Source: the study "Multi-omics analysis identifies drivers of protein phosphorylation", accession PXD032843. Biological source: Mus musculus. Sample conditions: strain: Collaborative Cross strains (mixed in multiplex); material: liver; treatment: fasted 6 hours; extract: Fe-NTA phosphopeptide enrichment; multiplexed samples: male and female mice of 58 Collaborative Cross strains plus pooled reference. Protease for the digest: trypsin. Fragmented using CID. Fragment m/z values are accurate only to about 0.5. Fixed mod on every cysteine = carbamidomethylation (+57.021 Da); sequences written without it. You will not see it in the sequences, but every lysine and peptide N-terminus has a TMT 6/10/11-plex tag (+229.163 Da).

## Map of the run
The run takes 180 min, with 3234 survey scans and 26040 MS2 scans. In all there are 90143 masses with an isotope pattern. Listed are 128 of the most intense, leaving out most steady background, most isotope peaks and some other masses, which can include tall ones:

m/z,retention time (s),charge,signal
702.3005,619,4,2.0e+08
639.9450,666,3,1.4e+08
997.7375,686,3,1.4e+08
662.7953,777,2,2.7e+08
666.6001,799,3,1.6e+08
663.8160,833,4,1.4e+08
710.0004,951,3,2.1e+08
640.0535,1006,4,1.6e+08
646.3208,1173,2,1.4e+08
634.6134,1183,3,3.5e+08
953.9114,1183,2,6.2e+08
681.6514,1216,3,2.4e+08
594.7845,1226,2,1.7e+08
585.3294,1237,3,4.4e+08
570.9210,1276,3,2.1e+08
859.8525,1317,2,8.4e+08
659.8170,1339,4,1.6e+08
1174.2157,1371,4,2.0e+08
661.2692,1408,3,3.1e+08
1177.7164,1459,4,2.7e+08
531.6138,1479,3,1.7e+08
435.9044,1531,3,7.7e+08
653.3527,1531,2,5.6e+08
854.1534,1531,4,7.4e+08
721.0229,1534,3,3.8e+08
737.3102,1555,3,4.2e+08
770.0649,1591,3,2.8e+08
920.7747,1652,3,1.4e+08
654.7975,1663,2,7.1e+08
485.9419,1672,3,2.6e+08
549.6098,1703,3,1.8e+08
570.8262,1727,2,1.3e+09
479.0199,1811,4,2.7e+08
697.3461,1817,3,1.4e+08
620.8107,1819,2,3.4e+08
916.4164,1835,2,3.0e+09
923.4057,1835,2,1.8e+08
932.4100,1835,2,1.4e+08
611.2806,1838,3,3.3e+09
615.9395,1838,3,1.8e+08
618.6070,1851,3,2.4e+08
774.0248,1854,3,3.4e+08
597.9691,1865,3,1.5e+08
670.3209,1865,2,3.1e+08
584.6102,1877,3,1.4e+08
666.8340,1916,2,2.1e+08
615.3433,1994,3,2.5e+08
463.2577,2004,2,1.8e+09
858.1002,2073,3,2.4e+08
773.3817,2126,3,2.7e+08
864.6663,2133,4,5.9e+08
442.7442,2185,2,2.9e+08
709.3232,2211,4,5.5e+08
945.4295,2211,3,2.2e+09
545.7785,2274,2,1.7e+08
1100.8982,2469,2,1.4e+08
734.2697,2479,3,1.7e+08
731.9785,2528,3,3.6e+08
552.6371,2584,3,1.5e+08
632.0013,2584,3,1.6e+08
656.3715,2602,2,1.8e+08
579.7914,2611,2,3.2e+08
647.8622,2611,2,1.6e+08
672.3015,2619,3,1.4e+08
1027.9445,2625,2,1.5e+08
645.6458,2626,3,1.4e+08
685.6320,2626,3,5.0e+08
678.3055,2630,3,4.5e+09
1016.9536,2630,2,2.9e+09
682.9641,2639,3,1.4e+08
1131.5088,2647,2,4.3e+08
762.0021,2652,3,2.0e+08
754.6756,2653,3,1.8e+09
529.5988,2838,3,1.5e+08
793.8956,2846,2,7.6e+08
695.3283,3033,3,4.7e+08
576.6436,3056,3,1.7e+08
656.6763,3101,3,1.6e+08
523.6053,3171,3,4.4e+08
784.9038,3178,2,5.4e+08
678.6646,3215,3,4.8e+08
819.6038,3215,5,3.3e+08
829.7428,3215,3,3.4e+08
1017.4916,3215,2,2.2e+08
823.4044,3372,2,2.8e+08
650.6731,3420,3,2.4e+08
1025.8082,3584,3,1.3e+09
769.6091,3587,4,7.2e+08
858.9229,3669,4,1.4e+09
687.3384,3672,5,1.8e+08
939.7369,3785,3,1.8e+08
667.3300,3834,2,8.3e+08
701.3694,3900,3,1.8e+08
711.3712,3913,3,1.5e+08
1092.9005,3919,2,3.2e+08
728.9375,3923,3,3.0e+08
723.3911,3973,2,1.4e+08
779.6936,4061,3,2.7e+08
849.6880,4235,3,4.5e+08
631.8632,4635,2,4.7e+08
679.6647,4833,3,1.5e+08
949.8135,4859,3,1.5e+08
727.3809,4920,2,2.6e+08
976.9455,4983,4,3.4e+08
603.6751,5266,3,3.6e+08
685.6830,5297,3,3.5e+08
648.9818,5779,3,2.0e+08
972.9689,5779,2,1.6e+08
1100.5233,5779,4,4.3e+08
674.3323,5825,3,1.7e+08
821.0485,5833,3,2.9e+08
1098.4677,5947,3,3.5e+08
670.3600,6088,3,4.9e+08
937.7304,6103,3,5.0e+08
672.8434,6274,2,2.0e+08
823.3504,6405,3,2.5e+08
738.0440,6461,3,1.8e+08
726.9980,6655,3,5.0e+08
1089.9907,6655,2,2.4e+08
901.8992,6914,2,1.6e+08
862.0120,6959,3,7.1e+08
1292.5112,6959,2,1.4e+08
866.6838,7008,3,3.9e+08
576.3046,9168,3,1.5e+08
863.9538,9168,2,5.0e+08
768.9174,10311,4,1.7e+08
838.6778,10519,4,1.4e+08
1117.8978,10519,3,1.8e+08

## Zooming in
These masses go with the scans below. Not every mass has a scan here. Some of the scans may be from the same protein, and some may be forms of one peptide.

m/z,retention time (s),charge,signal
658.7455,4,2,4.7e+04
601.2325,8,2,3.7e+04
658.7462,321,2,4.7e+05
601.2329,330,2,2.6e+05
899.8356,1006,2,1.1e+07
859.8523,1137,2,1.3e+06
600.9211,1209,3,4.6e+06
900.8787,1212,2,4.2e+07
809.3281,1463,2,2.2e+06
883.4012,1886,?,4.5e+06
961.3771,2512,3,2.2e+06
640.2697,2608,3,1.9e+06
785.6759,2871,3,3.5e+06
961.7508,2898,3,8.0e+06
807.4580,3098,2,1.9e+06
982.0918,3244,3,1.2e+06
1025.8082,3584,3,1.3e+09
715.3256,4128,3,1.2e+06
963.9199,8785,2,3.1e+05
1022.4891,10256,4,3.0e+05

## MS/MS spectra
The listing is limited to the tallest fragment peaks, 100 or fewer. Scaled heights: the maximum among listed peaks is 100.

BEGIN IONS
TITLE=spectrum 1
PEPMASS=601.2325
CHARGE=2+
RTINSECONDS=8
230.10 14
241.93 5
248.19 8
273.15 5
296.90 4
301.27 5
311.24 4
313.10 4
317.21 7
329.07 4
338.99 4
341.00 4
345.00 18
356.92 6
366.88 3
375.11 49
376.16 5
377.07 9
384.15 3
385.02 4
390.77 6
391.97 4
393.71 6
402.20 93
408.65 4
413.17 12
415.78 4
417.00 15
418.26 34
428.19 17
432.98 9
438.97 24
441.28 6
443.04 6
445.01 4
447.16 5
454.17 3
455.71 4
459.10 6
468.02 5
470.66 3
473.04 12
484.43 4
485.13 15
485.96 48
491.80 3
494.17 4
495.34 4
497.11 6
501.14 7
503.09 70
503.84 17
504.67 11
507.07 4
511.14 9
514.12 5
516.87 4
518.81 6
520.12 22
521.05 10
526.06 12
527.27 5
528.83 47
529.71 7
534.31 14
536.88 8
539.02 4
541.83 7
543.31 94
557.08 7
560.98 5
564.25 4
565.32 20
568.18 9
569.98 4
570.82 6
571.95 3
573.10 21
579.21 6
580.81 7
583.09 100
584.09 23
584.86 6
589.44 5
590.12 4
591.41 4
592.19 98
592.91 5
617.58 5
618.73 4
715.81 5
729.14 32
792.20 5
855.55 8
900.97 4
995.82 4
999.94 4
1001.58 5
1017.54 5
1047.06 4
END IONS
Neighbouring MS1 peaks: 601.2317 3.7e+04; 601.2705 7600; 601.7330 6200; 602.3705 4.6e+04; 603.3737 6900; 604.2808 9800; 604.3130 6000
Sequences that fit:
#1 AGGAGGEGS[Phospho]DD (99%)
Protein: START domain-containing protein 10 (Stard10, Q9JMD3)
Peak labels: a1 (273.15) | y4-H3PO4 (375.11) | y4-H3PO4 isotope (376.16) | y4 (473.04) | b4 (485.96) | y5-H3PO4 (503.84) | b5 (543.31) | y6-H3PO4 (560.98) | p-H2O 2+ (592.19) | b7 (729.14)

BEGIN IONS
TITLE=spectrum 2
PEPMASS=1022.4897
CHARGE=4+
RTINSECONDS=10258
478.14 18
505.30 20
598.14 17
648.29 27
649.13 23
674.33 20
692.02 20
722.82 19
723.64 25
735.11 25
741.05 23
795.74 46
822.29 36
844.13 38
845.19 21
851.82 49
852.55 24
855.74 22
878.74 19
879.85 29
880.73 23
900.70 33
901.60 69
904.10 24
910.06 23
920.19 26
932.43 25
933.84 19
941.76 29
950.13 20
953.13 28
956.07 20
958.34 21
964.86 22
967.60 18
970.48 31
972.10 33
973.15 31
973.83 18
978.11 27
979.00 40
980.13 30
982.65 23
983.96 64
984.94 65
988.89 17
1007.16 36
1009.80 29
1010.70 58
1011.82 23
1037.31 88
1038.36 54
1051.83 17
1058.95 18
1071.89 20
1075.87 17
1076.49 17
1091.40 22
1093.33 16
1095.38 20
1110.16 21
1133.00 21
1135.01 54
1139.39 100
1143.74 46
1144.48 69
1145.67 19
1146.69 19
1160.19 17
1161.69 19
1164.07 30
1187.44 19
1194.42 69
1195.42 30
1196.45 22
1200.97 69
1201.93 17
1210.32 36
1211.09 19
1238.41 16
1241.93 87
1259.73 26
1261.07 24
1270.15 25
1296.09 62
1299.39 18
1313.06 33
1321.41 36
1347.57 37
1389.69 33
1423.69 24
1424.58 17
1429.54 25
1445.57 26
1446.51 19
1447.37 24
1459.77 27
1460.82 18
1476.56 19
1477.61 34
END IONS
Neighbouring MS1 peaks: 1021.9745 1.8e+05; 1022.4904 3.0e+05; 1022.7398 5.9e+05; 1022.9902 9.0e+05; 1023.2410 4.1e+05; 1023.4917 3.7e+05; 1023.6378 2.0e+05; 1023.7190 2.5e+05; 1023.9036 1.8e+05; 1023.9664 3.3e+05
Sequences that fit:
#1 GQYYGGS[Phospho]LPNVNQIGSSSVDLAFQTPFQSSGLDTSR (70%)
#2 anything else (30%)
Protein: CREB-regulated transcription coactivator 1 (Crtc1, Q68ED7), if the peptide is right
Peak labels: y4 (478.14) | y6 (648.29) | y7 (735.11) | y8 (822.29) | y18 2+ (984.94) | y20 2+ (1071.89) | y22 2+ (1144.48) | y11 (1194.42) | y11 isotope (1195.42) | y23 2+ (1200.97) | b22-H3PO4 2+ (1210.32) | y25 2+ (1321.41) | b11-H3PO4 or b24-H3PO4 2+ (1347.57) | y13 (1423.69) | y13 isotope (1424.58) | b11 (1445.57) | b11 isotope (1446.51) | b25 2+ (1447.37) | y28 2+ (1476.56)

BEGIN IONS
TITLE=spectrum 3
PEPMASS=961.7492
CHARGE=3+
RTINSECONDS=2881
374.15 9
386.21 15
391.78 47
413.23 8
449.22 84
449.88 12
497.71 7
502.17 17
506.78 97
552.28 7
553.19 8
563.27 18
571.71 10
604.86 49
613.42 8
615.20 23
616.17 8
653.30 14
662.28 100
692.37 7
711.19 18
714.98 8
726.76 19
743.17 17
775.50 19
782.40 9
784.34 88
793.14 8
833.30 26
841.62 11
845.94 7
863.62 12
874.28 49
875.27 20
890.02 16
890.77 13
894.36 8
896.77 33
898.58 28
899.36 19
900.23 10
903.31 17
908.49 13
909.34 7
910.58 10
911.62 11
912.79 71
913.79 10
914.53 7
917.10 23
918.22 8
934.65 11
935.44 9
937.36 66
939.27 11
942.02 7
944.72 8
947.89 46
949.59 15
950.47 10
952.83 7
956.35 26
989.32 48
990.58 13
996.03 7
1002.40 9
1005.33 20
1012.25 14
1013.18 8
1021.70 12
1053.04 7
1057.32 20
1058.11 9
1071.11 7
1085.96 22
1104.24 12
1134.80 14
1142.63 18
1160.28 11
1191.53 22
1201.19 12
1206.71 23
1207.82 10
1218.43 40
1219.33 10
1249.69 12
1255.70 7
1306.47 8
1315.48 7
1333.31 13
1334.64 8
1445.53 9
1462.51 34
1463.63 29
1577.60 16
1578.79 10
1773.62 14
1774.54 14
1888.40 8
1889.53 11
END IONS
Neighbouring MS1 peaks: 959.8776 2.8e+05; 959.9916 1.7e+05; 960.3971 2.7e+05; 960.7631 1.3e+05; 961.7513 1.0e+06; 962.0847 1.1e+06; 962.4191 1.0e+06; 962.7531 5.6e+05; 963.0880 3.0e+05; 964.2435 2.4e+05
Sequences that fit:
#1 RPSPDDDLT[Phospho]DEDNDDMQLQAQR (99%)
Protein: E3 ubiquitin-protein ligase NEDD4 (Nedd4, P46935)
Peak labels: y3 (374.15) | b1 (386.21) | b5 2+ (391.78) | b6 2+ (449.22) | y4 (502.17) | b7 2+ (506.78) | b3-H2O (552.28) | b3-NH3 (553.19) | b8 2+ (563.27) | b9-H3PO4 2+ (604.86) | y5 (615.20) | y5 isotope (616.17) | b10-H3PO4 2+ (662.28) | b10 2+ (711.19) | b11-H3PO4 2+ (726.76) | y6 (743.17) | b5 (782.40) | b12-H3PO4 2+ (784.34) | b12 2+ (833.30) | y7 (874.28) | y7 isotope (875.27) | b13 2+ (890.77) | y16-H3PO4 2+ (944.72) | b14 2+ (947.89) | b15-H3PO4 2+ (956.35) | y8 (989.32) | y17-H3PO4 2+ (1002.40) | b15 2+ (1005.33) | b7 (1012.25) | b7 isotope (1013.18) | b16-H3PO4 2+ (1021.70) | b16 2+ (1071.11) | b17-H3PO4 2+ (1085.96) | y9 (1104.24) | b17 2+ (1134.80) | b18-H3PO4 2+ (1142.63) | b18 2+ (1191.53) | y10 (1218.43) | y10 isotope (1219.33) | y21 2+ (1249.69) | b19 2+ (1255.70) | b9 (1306.47) | y11-H2O (1315.48) | y11 (1333.31) | y12 (1462.51) | y12 isotope (1463.63) | y13 (1577.60) | y13 isotope (1578.79) | y15-H3PO4 (1773.62) | y15-H3PO4 isotope (1774.54)

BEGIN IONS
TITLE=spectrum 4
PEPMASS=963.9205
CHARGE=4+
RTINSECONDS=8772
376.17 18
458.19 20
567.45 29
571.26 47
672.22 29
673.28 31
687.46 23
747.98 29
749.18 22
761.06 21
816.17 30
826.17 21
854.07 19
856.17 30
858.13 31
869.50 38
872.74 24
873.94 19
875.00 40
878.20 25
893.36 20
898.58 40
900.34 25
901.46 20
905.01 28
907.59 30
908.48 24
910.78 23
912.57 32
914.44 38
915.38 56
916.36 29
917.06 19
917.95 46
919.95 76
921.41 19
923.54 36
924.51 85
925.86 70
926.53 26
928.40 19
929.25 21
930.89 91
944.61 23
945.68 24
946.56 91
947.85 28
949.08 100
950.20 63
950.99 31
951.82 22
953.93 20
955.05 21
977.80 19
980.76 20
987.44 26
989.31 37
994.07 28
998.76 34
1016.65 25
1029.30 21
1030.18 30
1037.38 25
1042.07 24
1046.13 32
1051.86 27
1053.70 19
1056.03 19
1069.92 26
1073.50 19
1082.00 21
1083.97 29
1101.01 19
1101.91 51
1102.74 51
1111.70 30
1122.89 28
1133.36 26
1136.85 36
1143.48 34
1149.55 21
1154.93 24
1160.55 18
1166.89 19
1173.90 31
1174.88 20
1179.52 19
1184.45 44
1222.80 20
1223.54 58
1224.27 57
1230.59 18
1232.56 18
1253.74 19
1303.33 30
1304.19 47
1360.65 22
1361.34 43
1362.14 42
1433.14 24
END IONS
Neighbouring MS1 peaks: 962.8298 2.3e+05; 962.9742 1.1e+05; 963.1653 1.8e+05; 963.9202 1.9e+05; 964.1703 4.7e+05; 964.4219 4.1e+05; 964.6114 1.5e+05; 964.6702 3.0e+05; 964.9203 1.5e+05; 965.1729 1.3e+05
Sequences that fit:
#1 EVITSDDGSDCGDATELDISHSFSGSLDELS[Phospho]ER (40%)
#2 EVITSDDGSDCGDATELDISHSFSGS[Phospho]LDELSER (30%)
#3 EVITSDDGSDCGDATELDISHSFS[Phospho]GSLDELSER (10%)
#4 EVITSDDGSDCGDATELDISHS[Phospho]FSGSLDELSER (5%)
These differ only in where the modification sits.
Protein: Fibrinogen alpha chain (Fga, E9PV24)
Peak labels for the first candidate: b2 (458.19) | b3 (571.26) | b4 (672.22) | y24 3+ (907.59) | y9-H3PO4 (987.44) | b7 or b17-H2O 2+ (989.31) | y19 2+ (1101.91) | y20 2+ (1136.85) | b21 2+ (1224.27) | b10-H2O (1230.59) | y23 2+ (1303.33) | y24 2+ (1360.65)

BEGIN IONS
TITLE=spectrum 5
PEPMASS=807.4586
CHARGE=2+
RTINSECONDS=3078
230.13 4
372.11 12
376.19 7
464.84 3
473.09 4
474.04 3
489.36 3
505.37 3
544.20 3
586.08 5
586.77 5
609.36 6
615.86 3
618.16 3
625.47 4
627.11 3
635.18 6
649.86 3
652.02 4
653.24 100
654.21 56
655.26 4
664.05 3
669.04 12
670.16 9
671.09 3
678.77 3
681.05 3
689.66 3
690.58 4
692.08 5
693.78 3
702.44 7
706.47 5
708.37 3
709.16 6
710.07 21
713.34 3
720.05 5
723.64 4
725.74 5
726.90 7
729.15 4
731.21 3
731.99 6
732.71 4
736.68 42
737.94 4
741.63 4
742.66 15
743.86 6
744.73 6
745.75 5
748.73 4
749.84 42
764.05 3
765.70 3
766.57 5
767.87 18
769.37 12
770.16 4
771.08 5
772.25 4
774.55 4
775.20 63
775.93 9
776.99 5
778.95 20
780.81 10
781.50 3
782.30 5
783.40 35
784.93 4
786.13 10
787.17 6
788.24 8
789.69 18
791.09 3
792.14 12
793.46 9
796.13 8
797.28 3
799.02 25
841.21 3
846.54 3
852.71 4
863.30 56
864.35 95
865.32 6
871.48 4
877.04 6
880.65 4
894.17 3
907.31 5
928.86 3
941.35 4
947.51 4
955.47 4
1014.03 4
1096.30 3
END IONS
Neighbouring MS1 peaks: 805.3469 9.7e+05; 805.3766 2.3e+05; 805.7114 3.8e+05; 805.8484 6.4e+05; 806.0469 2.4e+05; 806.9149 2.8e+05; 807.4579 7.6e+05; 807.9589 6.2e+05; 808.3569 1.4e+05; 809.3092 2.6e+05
Sequences that fit: unknown

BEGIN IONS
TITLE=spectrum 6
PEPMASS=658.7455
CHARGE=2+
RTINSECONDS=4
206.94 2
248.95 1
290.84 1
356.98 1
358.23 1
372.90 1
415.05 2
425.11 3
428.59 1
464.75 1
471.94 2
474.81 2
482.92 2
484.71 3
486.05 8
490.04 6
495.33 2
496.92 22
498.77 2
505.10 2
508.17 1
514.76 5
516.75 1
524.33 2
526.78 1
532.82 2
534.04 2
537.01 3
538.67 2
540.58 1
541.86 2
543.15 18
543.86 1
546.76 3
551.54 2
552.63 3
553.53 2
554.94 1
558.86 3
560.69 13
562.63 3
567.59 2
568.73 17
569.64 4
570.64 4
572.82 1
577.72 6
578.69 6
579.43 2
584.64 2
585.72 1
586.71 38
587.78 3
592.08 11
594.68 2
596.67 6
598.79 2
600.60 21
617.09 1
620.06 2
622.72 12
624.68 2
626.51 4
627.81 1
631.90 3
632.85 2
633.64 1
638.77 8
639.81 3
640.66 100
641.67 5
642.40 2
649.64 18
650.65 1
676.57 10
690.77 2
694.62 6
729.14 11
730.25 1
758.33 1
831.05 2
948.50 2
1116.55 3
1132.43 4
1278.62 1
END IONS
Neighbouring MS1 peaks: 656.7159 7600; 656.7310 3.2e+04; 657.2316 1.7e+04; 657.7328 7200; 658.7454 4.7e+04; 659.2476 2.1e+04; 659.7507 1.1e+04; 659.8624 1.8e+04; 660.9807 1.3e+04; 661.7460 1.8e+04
Against scan 1, this peptide measures about 115.03 Da heavier. Recurring here: that scan's b4, b5 and b7.
Sequences that fit:
#1 AGGAGGEGS[Phospho]DDD (98%)
Protein: START domain-containing protein 10 (Stard10, Q9JMD3)
Peak labels: b4 (486.05) | y5-H3PO4 (490.04) | b5 (543.15) | p-H2O 2+ (649.64) | b7 (729.14) | b7 isotope (730.25)

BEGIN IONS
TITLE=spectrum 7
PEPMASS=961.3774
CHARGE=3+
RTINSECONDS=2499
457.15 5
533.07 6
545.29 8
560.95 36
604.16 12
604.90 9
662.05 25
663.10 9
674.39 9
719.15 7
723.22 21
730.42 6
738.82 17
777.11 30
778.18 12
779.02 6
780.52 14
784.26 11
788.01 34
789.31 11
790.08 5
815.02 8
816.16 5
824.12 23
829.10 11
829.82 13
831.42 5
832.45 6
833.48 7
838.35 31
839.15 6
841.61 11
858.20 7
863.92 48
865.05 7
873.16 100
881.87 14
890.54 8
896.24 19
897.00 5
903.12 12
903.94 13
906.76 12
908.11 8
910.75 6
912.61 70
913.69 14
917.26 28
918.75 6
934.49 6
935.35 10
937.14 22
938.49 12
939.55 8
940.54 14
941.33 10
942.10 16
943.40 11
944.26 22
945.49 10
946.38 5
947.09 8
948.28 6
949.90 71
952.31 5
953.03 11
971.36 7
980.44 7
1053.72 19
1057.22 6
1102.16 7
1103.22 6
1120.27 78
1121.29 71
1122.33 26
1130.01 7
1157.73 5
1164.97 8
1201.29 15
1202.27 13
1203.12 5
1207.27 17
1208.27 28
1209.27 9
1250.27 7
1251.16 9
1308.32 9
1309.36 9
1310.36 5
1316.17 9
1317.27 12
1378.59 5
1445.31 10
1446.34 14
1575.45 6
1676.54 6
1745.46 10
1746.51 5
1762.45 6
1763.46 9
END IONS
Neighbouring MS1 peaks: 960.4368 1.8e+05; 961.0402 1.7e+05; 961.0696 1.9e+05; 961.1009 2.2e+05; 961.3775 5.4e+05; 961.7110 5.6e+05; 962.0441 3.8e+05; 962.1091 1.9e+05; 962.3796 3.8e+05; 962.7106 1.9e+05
Sequences that fit:
#1 NSCQDS[Phospho]EADEETSPVFDEQDDR (50%)
#2 NS[Phospho]CQDSEADEETSPVFDEQDDR (45%)
These differ only in where the modification sits.
Protein: Poly(ADP-ribose) glycohydrolase (Parg, O88622)
Peak labels for the first candidate: y4 (533.07) | y9 2+ (560.95) | y10 2+ (604.16) | y5 (662.05) | y5 isotope (663.10) | b10 2+ (723.22) | b11-H3PO4 2+ (738.82) | y6 (777.11) | y6 isotope (778.18) | b11 2+ (788.01) | b12-H3PO4 2+ (789.31) | b12-H2O 2+ (829.10) | b12 2+ (838.35) | y14 2+ (841.61) | b13 2+ (881.87) | b6-H3PO4 (903.12) | b16 2+ (1053.72) | y9 (1120.27) | b8 (1201.29) | b8 isotope (1202.27) | y10 (1207.27) | y11 (1308.32) | y11 isotope (1309.36) | b9 (1316.17) | b10 (1445.31) | b13-NH3 (1745.46) | b13-NH3 isotope (1746.51) | b13 (1762.45)

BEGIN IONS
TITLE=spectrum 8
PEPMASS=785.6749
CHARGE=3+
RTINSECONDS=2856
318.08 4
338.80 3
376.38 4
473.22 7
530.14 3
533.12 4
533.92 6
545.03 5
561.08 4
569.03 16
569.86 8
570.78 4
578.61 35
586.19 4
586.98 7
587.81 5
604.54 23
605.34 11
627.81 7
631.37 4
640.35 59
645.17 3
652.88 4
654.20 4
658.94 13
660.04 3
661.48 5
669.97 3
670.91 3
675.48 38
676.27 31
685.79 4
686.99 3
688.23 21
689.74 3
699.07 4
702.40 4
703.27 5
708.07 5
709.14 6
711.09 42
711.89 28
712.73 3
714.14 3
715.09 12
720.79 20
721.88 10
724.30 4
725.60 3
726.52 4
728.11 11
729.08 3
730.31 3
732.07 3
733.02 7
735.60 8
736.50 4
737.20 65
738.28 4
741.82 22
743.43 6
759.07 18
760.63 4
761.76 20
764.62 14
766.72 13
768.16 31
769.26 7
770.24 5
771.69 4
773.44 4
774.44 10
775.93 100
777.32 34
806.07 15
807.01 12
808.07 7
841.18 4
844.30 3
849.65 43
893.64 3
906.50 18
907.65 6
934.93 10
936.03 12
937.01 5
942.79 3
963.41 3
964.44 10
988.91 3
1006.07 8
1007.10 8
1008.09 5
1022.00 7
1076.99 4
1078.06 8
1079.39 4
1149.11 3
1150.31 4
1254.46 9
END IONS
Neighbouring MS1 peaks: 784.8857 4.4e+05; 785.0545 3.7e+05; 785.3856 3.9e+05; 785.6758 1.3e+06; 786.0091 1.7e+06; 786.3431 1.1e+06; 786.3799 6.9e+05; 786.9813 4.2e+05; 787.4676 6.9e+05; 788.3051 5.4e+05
Sequences that fit:
#1 NGGIQHTGAAAAAAEFNDDT[Phospho]D (90%)
Protein: E3 ubiquitin-protein ligase RNF139 (Rnf139, Q7TMV1)
Peak labels: y4 (545.03) | y5-H3PO4 (561.08) | b10 2+ (569.03) | b11 2+ (604.54) | y5 (658.94) | y5 isotope (660.04) | b13 2+ (675.48) | b14 2+ (711.09) | y6 (806.07)

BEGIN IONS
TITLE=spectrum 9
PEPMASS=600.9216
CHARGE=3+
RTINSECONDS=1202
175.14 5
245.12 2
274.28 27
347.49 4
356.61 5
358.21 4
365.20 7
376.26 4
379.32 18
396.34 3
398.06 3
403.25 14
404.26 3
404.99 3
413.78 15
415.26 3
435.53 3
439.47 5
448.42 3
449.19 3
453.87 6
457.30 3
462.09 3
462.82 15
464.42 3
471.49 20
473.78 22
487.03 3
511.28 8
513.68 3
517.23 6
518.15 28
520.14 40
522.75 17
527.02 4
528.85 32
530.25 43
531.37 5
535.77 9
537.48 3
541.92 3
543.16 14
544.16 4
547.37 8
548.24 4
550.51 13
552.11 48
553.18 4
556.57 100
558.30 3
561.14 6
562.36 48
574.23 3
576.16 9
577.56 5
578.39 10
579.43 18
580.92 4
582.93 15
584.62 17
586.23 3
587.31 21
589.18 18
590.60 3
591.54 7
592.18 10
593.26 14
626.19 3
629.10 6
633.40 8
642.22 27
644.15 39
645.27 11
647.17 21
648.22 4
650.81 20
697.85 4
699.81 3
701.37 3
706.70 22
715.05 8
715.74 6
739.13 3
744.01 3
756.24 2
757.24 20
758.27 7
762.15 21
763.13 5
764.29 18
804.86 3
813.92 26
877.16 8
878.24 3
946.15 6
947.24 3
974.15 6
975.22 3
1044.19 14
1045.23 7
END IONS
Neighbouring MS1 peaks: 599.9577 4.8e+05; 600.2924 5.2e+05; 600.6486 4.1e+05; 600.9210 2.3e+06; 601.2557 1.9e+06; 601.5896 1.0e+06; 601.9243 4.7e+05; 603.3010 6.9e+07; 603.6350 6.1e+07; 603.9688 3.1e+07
Sequences that fit:
#1 QGDNIS[Phospho]DDEDEVR (99%)
Protein: Syntaxin-4 (Stx4, P70452)
Peak labels: y1 (175.14) | y2 (274.28) | b1 (358.21) | y3 (403.25) | y3 isotope (404.26) | b6-H3PO4 2+ (413.78) | b2 (415.26) | b6 2+ (462.82) | b7-H3PO4 2+ (471.49) | y8-H3PO4 2+ (473.78) | y4 (518.15) | b7 2+ (520.14) | y8 2+ (522.75) | b8-H3PO4 2+ (528.85) | b3 (530.25) | b3 isotope (531.37) | y9 2+ (579.43) | y10-H3PO4 2+ (587.31) | b9-H3PO4 2+ (593.26) | b4-H2O (626.19) | b9-H2O 2+ (633.40) | b9 2+ (642.22) | b4 (644.15) | b4 isotope (645.27) | y5 (647.17) | y5 isotope (648.22) | b10-H3PO4 2+ (650.81) | b11-H3PO4 2+ (715.05) | b5 (757.24) | b5 isotope (758.27) | y6 (762.15) | y6 isotope (763.13) | b11 2+ (764.29) | b12 2+ (813.92) | y7 (877.16) | y7 isotope (878.24) | y8 (1044.19) | y8 isotope (1045.23)

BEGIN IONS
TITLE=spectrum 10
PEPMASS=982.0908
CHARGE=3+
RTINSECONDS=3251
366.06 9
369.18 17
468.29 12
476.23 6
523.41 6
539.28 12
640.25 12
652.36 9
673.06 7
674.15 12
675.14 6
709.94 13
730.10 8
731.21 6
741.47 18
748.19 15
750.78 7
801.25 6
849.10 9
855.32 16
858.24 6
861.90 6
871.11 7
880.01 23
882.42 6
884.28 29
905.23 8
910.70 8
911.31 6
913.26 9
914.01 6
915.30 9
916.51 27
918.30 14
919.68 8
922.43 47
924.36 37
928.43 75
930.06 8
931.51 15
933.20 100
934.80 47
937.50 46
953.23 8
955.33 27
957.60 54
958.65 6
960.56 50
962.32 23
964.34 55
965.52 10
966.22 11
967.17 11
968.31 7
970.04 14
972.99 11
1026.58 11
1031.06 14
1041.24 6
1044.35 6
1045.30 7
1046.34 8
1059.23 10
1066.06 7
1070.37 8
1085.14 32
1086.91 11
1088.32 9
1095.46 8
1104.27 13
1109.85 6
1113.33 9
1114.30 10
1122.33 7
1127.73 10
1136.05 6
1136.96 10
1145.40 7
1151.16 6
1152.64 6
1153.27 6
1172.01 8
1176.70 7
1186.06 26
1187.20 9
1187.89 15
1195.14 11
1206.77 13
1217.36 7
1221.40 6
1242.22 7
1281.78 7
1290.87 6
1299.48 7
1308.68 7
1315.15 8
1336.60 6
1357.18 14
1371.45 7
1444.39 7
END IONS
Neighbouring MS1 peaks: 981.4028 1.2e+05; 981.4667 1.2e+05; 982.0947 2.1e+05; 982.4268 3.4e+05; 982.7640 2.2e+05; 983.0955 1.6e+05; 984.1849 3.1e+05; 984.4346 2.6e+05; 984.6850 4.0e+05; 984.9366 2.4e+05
Sequences that fit:
#1 IM[Oxidation]EETS[Phospho]GIEEEEEEENTTAVHGR (75%)
#2 IM[Oxidation]EET[Phospho]SGIEEEEEEENTTAVHGR (25%)
These differ only in where the modification sits.
Protein: Bromodomain adjacent to zinc finger domain protein 2A (Baz2a, Q91YE5)
Peak labels for the first candidate: y3 (369.18) | y4 (468.29) | y5 (539.28) | y6 (640.25) | y7 (741.47) | b4 (748.19) | y13 2+ (750.78) | y8 (855.32) | y15 2+ (880.01) | b13 2+ (916.51) | b6-H3PO4 (918.30) | b8-H3PO4 (1088.32) | y10-H2O (1095.46) | y10 (1113.33) | b9-H3PO4 (1217.36) | b22-H3PO4 2+ (1336.60) | b21 2+ (1357.18) | y12 (1371.45) | b10 (1444.39)

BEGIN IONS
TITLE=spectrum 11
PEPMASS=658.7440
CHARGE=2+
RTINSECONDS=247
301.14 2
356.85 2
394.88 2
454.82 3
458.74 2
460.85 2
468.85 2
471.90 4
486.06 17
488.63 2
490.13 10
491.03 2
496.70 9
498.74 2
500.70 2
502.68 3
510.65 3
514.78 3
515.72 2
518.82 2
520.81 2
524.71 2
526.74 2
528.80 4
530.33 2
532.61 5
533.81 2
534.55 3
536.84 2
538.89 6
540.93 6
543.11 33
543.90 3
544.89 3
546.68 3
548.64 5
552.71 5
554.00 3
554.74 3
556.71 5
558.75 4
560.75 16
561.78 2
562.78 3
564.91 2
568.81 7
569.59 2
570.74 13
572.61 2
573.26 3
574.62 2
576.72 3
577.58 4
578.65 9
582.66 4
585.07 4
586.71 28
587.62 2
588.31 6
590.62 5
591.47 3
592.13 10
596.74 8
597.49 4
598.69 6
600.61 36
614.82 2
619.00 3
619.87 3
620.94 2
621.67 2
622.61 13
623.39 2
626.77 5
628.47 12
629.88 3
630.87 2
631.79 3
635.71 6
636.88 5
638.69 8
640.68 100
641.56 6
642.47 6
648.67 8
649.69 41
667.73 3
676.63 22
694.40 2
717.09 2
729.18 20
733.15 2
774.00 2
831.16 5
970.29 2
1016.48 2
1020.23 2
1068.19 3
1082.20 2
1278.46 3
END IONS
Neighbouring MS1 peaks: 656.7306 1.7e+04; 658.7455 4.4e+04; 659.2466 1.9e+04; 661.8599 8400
The same precursor as scan 6, but 4 min later. Shared peaks include that scan's b4, b5 and b7.
Sequences that fit:
#1 AGGAGGEGS[Phospho]DDD (98%)
Protein: START domain-containing protein 10 (Stard10, Q9JMD3)
Peak labels: b1 (301.14) | b4 (486.06) | y5-H3PO4 (490.13) | y5-H3PO4 isotope (491.03) | b5 (543.11) | y6-H3PO4 (619.00) | p-H2O 2+ (649.69) | b7 (729.18) | y8-H3PO4 (733.15) | y8 (831.16) | b10-H3PO4 (970.29) | b10 (1068.19)

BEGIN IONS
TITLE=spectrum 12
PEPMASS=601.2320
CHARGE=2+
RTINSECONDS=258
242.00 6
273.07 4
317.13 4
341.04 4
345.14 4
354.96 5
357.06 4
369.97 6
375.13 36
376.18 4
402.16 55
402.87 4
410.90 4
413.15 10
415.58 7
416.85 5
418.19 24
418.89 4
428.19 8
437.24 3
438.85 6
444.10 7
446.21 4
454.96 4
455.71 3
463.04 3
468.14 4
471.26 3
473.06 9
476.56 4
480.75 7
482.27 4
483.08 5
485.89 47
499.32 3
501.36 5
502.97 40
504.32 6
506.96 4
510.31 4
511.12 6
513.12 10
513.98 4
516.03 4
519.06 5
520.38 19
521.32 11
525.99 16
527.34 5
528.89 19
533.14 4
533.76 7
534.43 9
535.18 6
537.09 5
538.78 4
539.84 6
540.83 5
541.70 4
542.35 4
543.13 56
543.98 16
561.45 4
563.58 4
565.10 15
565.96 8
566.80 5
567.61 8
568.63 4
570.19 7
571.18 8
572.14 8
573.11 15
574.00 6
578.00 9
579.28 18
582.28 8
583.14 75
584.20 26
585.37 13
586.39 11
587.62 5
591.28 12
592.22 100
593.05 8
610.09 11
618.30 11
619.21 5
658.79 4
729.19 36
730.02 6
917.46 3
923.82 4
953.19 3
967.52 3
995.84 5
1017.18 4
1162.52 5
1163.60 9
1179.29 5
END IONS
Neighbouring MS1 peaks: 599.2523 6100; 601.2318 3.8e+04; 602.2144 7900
The same precursor as scan 1, but 4 min later. Recurring here: scan 1's b5, b7 and y4.
Sequences that fit:
#1 AGGAGGEGS[Phospho]DD (95%)
Protein: START domain-containing protein 10 (Stard10, Q9JMD3)
Peak labels: a1 (273.07) | y4-H3PO4 (375.13) | y4-H3PO4 isotope (376.18) | y4-H2O (454.96) | b4-H2O (468.14) | y4 (473.06) | b4 or b10-H3PO4 2+ (485.89) | b5 (543.13) | b5 isotope (543.98) | p-H2O 2+ (592.22) | b7 (729.19) | b7 isotope (730.02) | b9 (953.19)

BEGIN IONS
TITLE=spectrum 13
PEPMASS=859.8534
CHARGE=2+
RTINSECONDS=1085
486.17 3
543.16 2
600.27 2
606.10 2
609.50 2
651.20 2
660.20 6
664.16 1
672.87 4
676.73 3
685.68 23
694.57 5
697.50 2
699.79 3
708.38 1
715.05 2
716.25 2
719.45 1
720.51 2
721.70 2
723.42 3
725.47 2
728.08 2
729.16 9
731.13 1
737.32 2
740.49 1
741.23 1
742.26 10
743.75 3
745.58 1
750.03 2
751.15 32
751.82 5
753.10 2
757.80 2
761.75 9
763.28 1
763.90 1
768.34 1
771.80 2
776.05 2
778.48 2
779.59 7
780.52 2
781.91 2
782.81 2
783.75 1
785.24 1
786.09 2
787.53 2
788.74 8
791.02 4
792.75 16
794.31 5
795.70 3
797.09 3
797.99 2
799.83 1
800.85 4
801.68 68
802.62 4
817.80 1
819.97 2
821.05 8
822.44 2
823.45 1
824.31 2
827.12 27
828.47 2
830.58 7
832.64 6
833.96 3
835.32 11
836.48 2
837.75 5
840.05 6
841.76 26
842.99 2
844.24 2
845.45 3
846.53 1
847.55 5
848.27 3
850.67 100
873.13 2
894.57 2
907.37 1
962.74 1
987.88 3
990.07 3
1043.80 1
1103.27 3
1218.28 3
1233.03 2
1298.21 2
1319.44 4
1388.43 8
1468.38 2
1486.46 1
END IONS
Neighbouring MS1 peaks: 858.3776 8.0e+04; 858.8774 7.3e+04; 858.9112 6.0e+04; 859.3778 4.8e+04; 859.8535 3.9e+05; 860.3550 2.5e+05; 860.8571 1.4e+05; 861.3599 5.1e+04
Sequences that fit:
#1 AGGAGGEGSDDDTS[Phospho]LT (90%)
#2 AGGAGGEGSDDDT[Phospho]SLT (5%)
These differ only in where the modification sits.
Protein: START domain-containing protein 10 (Stard10, Q9JMD3)
Peak labels for the first candidate: b4 (486.17) | b6 (600.27) | b7 (729.16) | y8-H3PO4 (835.32) | y8-H3PO4 isotope (836.48) | a9 (845.45) | p-H2O 2+ (850.67) | b13 (1319.44) | b14-H3PO4 (1388.43)

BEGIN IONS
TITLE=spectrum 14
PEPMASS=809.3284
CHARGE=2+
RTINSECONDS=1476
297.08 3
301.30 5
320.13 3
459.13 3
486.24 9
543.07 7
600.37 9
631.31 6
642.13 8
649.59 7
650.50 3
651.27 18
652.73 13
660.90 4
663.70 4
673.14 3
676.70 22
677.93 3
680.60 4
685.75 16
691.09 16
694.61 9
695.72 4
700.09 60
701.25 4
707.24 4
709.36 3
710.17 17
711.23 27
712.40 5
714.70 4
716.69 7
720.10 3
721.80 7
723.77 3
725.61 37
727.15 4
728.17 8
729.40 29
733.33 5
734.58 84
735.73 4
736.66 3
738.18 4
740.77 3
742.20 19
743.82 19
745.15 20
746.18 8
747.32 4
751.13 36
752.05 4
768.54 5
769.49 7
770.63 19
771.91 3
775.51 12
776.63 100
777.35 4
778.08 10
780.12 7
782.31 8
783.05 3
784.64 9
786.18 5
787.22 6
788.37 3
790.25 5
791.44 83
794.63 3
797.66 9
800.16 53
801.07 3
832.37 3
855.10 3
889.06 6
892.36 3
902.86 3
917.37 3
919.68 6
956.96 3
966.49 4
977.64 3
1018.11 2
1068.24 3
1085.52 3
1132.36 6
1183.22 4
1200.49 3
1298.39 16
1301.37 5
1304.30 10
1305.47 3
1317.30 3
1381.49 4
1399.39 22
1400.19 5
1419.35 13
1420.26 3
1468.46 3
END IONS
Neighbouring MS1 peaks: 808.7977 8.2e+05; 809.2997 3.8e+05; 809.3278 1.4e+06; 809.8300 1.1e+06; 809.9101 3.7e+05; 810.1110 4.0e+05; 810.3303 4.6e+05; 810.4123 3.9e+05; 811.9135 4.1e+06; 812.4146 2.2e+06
Compared with scan 13, the neutral mass is about 101.05 Da lighter. Shared peaks include scan 13's b4, b6 and b7.
Sequences that fit:
#1 AGGAGGEGS[Phospho]DDDTSL (99%)
Protein: START domain-containing protein 10 (Stard10, Q9JMD3)
Peak labels: b1 (301.30) | y3 (320.13) | b4 (486.24) | b6 (600.37) | b7-H2O (711.23) | b7-H2O isotope (712.40) | b7 (729.40) | y8-H3PO4 (791.44) | p-H2O 2+ (800.16) | b10 (1068.24) | b11-H3PO4 (1085.52) | y11 (1132.36) | b12-H3PO4 (1200.49) | b12 (1298.39) | b13-H3PO4 (1301.37) | y14 (1317.30) | b13-H2O (1381.49) | b13 (1399.39) | b14-H2O (1468.46)

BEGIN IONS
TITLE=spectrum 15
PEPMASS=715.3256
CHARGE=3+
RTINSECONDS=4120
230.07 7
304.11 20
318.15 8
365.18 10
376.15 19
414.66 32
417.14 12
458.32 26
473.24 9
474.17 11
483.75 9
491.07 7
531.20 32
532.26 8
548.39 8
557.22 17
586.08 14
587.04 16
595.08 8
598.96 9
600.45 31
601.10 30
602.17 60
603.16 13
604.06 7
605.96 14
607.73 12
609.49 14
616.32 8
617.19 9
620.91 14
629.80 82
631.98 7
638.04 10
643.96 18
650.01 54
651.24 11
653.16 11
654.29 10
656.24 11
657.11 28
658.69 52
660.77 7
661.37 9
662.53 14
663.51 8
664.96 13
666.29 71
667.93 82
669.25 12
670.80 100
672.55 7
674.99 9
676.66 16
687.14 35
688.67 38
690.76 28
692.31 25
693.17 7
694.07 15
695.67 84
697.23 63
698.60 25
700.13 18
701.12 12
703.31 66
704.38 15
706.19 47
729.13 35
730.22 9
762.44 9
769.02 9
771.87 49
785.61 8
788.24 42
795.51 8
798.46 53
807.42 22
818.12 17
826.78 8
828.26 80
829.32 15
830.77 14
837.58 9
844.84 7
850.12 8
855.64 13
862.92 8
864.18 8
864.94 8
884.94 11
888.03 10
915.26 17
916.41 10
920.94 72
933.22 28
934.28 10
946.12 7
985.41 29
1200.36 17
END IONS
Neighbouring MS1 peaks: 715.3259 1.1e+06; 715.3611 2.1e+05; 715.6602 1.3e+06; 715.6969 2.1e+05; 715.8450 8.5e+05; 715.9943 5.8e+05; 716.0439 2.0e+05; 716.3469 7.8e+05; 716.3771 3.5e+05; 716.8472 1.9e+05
Sequences that fit:
#1 DLEAAVSS[Phospho]EDDTANLER (55%)
#2 DLEAAVS[Phospho]SEDDTANLER (45%)
These differ only in where the modification sits.
Protein: Immunity-related GTPase family M protein 3 (Igtp, Q9DCE9)
Peak labels for the first candidate: y2 (304.11) | y3 (417.14) | y4 (531.20) | y4 isotope (532.26) | b9-H3PO4 2+ (557.22) | b3 (587.04) | y5 (602.17) | y5 isotope (603.16) | y11 2+ (658.69) | b11-H3PO4 2+ (672.55) | y6 (703.31) | y6 isotope (704.38) | b5 (729.13) | b5 isotope (730.22) | b12 2+ (771.87) | b13-H2O 2+ (798.46) | b13 2+ (807.42) | y7 (818.12) | b6 (828.26) | b6 isotope (829.32) | b14 2+ (864.18) | b15 2+ (920.94) | y8 (933.22) | y8 isotope (934.28) | b16 2+ (985.41)

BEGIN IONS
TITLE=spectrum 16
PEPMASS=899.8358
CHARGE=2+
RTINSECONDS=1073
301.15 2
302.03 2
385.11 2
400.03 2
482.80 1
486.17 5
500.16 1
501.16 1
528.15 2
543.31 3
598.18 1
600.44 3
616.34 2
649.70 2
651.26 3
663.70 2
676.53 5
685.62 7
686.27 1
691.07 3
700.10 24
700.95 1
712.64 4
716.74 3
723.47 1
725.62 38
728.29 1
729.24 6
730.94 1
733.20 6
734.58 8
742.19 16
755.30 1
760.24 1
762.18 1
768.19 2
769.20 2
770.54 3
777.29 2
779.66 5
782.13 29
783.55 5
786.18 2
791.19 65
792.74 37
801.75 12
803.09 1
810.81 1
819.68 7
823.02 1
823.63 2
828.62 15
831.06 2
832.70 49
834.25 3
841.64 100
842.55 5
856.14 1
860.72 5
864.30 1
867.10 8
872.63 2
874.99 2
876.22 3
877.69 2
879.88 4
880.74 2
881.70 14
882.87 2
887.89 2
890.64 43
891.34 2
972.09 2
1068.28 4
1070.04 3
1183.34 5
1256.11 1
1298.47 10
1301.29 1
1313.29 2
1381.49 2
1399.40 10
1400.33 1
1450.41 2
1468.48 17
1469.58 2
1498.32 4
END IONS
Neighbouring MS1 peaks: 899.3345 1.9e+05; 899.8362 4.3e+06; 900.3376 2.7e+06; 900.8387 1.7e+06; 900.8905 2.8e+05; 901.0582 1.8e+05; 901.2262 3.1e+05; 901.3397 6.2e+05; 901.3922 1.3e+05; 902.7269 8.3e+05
Relative to scan 13, this peptide measures about 79.96 Da heavier. The peaks in common include scan 13's b4, b6 and b7. Moved by the same mass: that scan's b13 to 1399.40.
Sequences that fit:
#1 AGGAGGEGS[Phospho]DDDTS[Phospho]LT (98%)
Protein: START domain-containing protein 10 (Stard10, Q9JMD3)
Peak labels: y3-H3PO4 (302.03) | b4 (486.17) | b5 (543.31) | b6 (600.44) | b7 (729.24) | b8-H2O (768.19) | b8 (786.18) | p-H2O 2+ (890.64) | b10 (1068.28) | y9 (1070.04) | b11 (1183.34) | b12 (1298.47) | y12 (1313.29) | b13 (1399.40) | b14-H3PO4 (1468.48) | b14-H3PO4 isotope (1469.58) | y15 (1498.32)

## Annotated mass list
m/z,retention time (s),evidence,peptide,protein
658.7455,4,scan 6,AGGAGGEGS[Phospho]DDD,Stard10
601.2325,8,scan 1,AGGAGGEGS[Phospho]DD,Stard10
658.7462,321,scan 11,AGGAGGEGS[Phospho]DDD,Stard10
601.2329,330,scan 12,AGGAGGEGS[Phospho]DD,Stard10
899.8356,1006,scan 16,AGGAGGEGS[Phospho]DDDTS[Phospho]LT,Stard10
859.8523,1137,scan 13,AGGAGGEGSDDDTS[Phospho]LT (site uncertain),Stard10
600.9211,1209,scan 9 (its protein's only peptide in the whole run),QGDNIS[Phospho]DDEDEVR,Stx4 (rests on one peptide)
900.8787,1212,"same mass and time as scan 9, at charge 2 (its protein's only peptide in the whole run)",QGDNIS[Phospho]DDEDEVR,Stx4 (rests on one peptide)
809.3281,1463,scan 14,AGGAGGEGS[Phospho]DDDTSL,Stard10
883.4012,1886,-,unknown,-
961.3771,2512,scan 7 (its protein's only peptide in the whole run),NSCQDS[Phospho]EADEETSPVFDEQDDR (site uncertain),Parg (rests on one peptide)
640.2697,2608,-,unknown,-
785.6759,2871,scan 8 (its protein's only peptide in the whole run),NGGIQHTGAAAAAAEFNDDT[Phospho]D,Rnf139 (rests on one peptide)
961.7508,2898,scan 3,RPSPDDDLT[Phospho]DEDNDDMQLQAQR,Nedd4
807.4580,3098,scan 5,unknown,-
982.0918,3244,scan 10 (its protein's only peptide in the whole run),IM[Oxidation]EETS[Phospho]GIEEEEEEENTTAVHGR (site uncertain),Baz2a (rests on one peptide)
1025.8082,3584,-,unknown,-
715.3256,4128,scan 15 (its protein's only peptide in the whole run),DLEAAVSS[Phospho]EDDTANLER (site uncertain),Igtp (rests on one peptide)
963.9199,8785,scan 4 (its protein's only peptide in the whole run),EVITSDDGSDCGDATELDISHSFSGSLDELS[Phospho]ER (site uncertain),Fga (rests on one peptide)
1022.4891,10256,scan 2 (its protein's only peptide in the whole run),GQYYGGS[Phospho]LPNVNQIGSSSVDLAFQTPFQSSGLDTSR (uncertain),"Crtc1, if the peptide is right (rests on one peptide)"

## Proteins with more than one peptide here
- Scans 1, 6, 11, 12, 13, 14 and 16: 4 peptides of START domain-containing protein 10 (Stard10, Q9JMD3). These scans cover residues 276-291 of its 291 residues.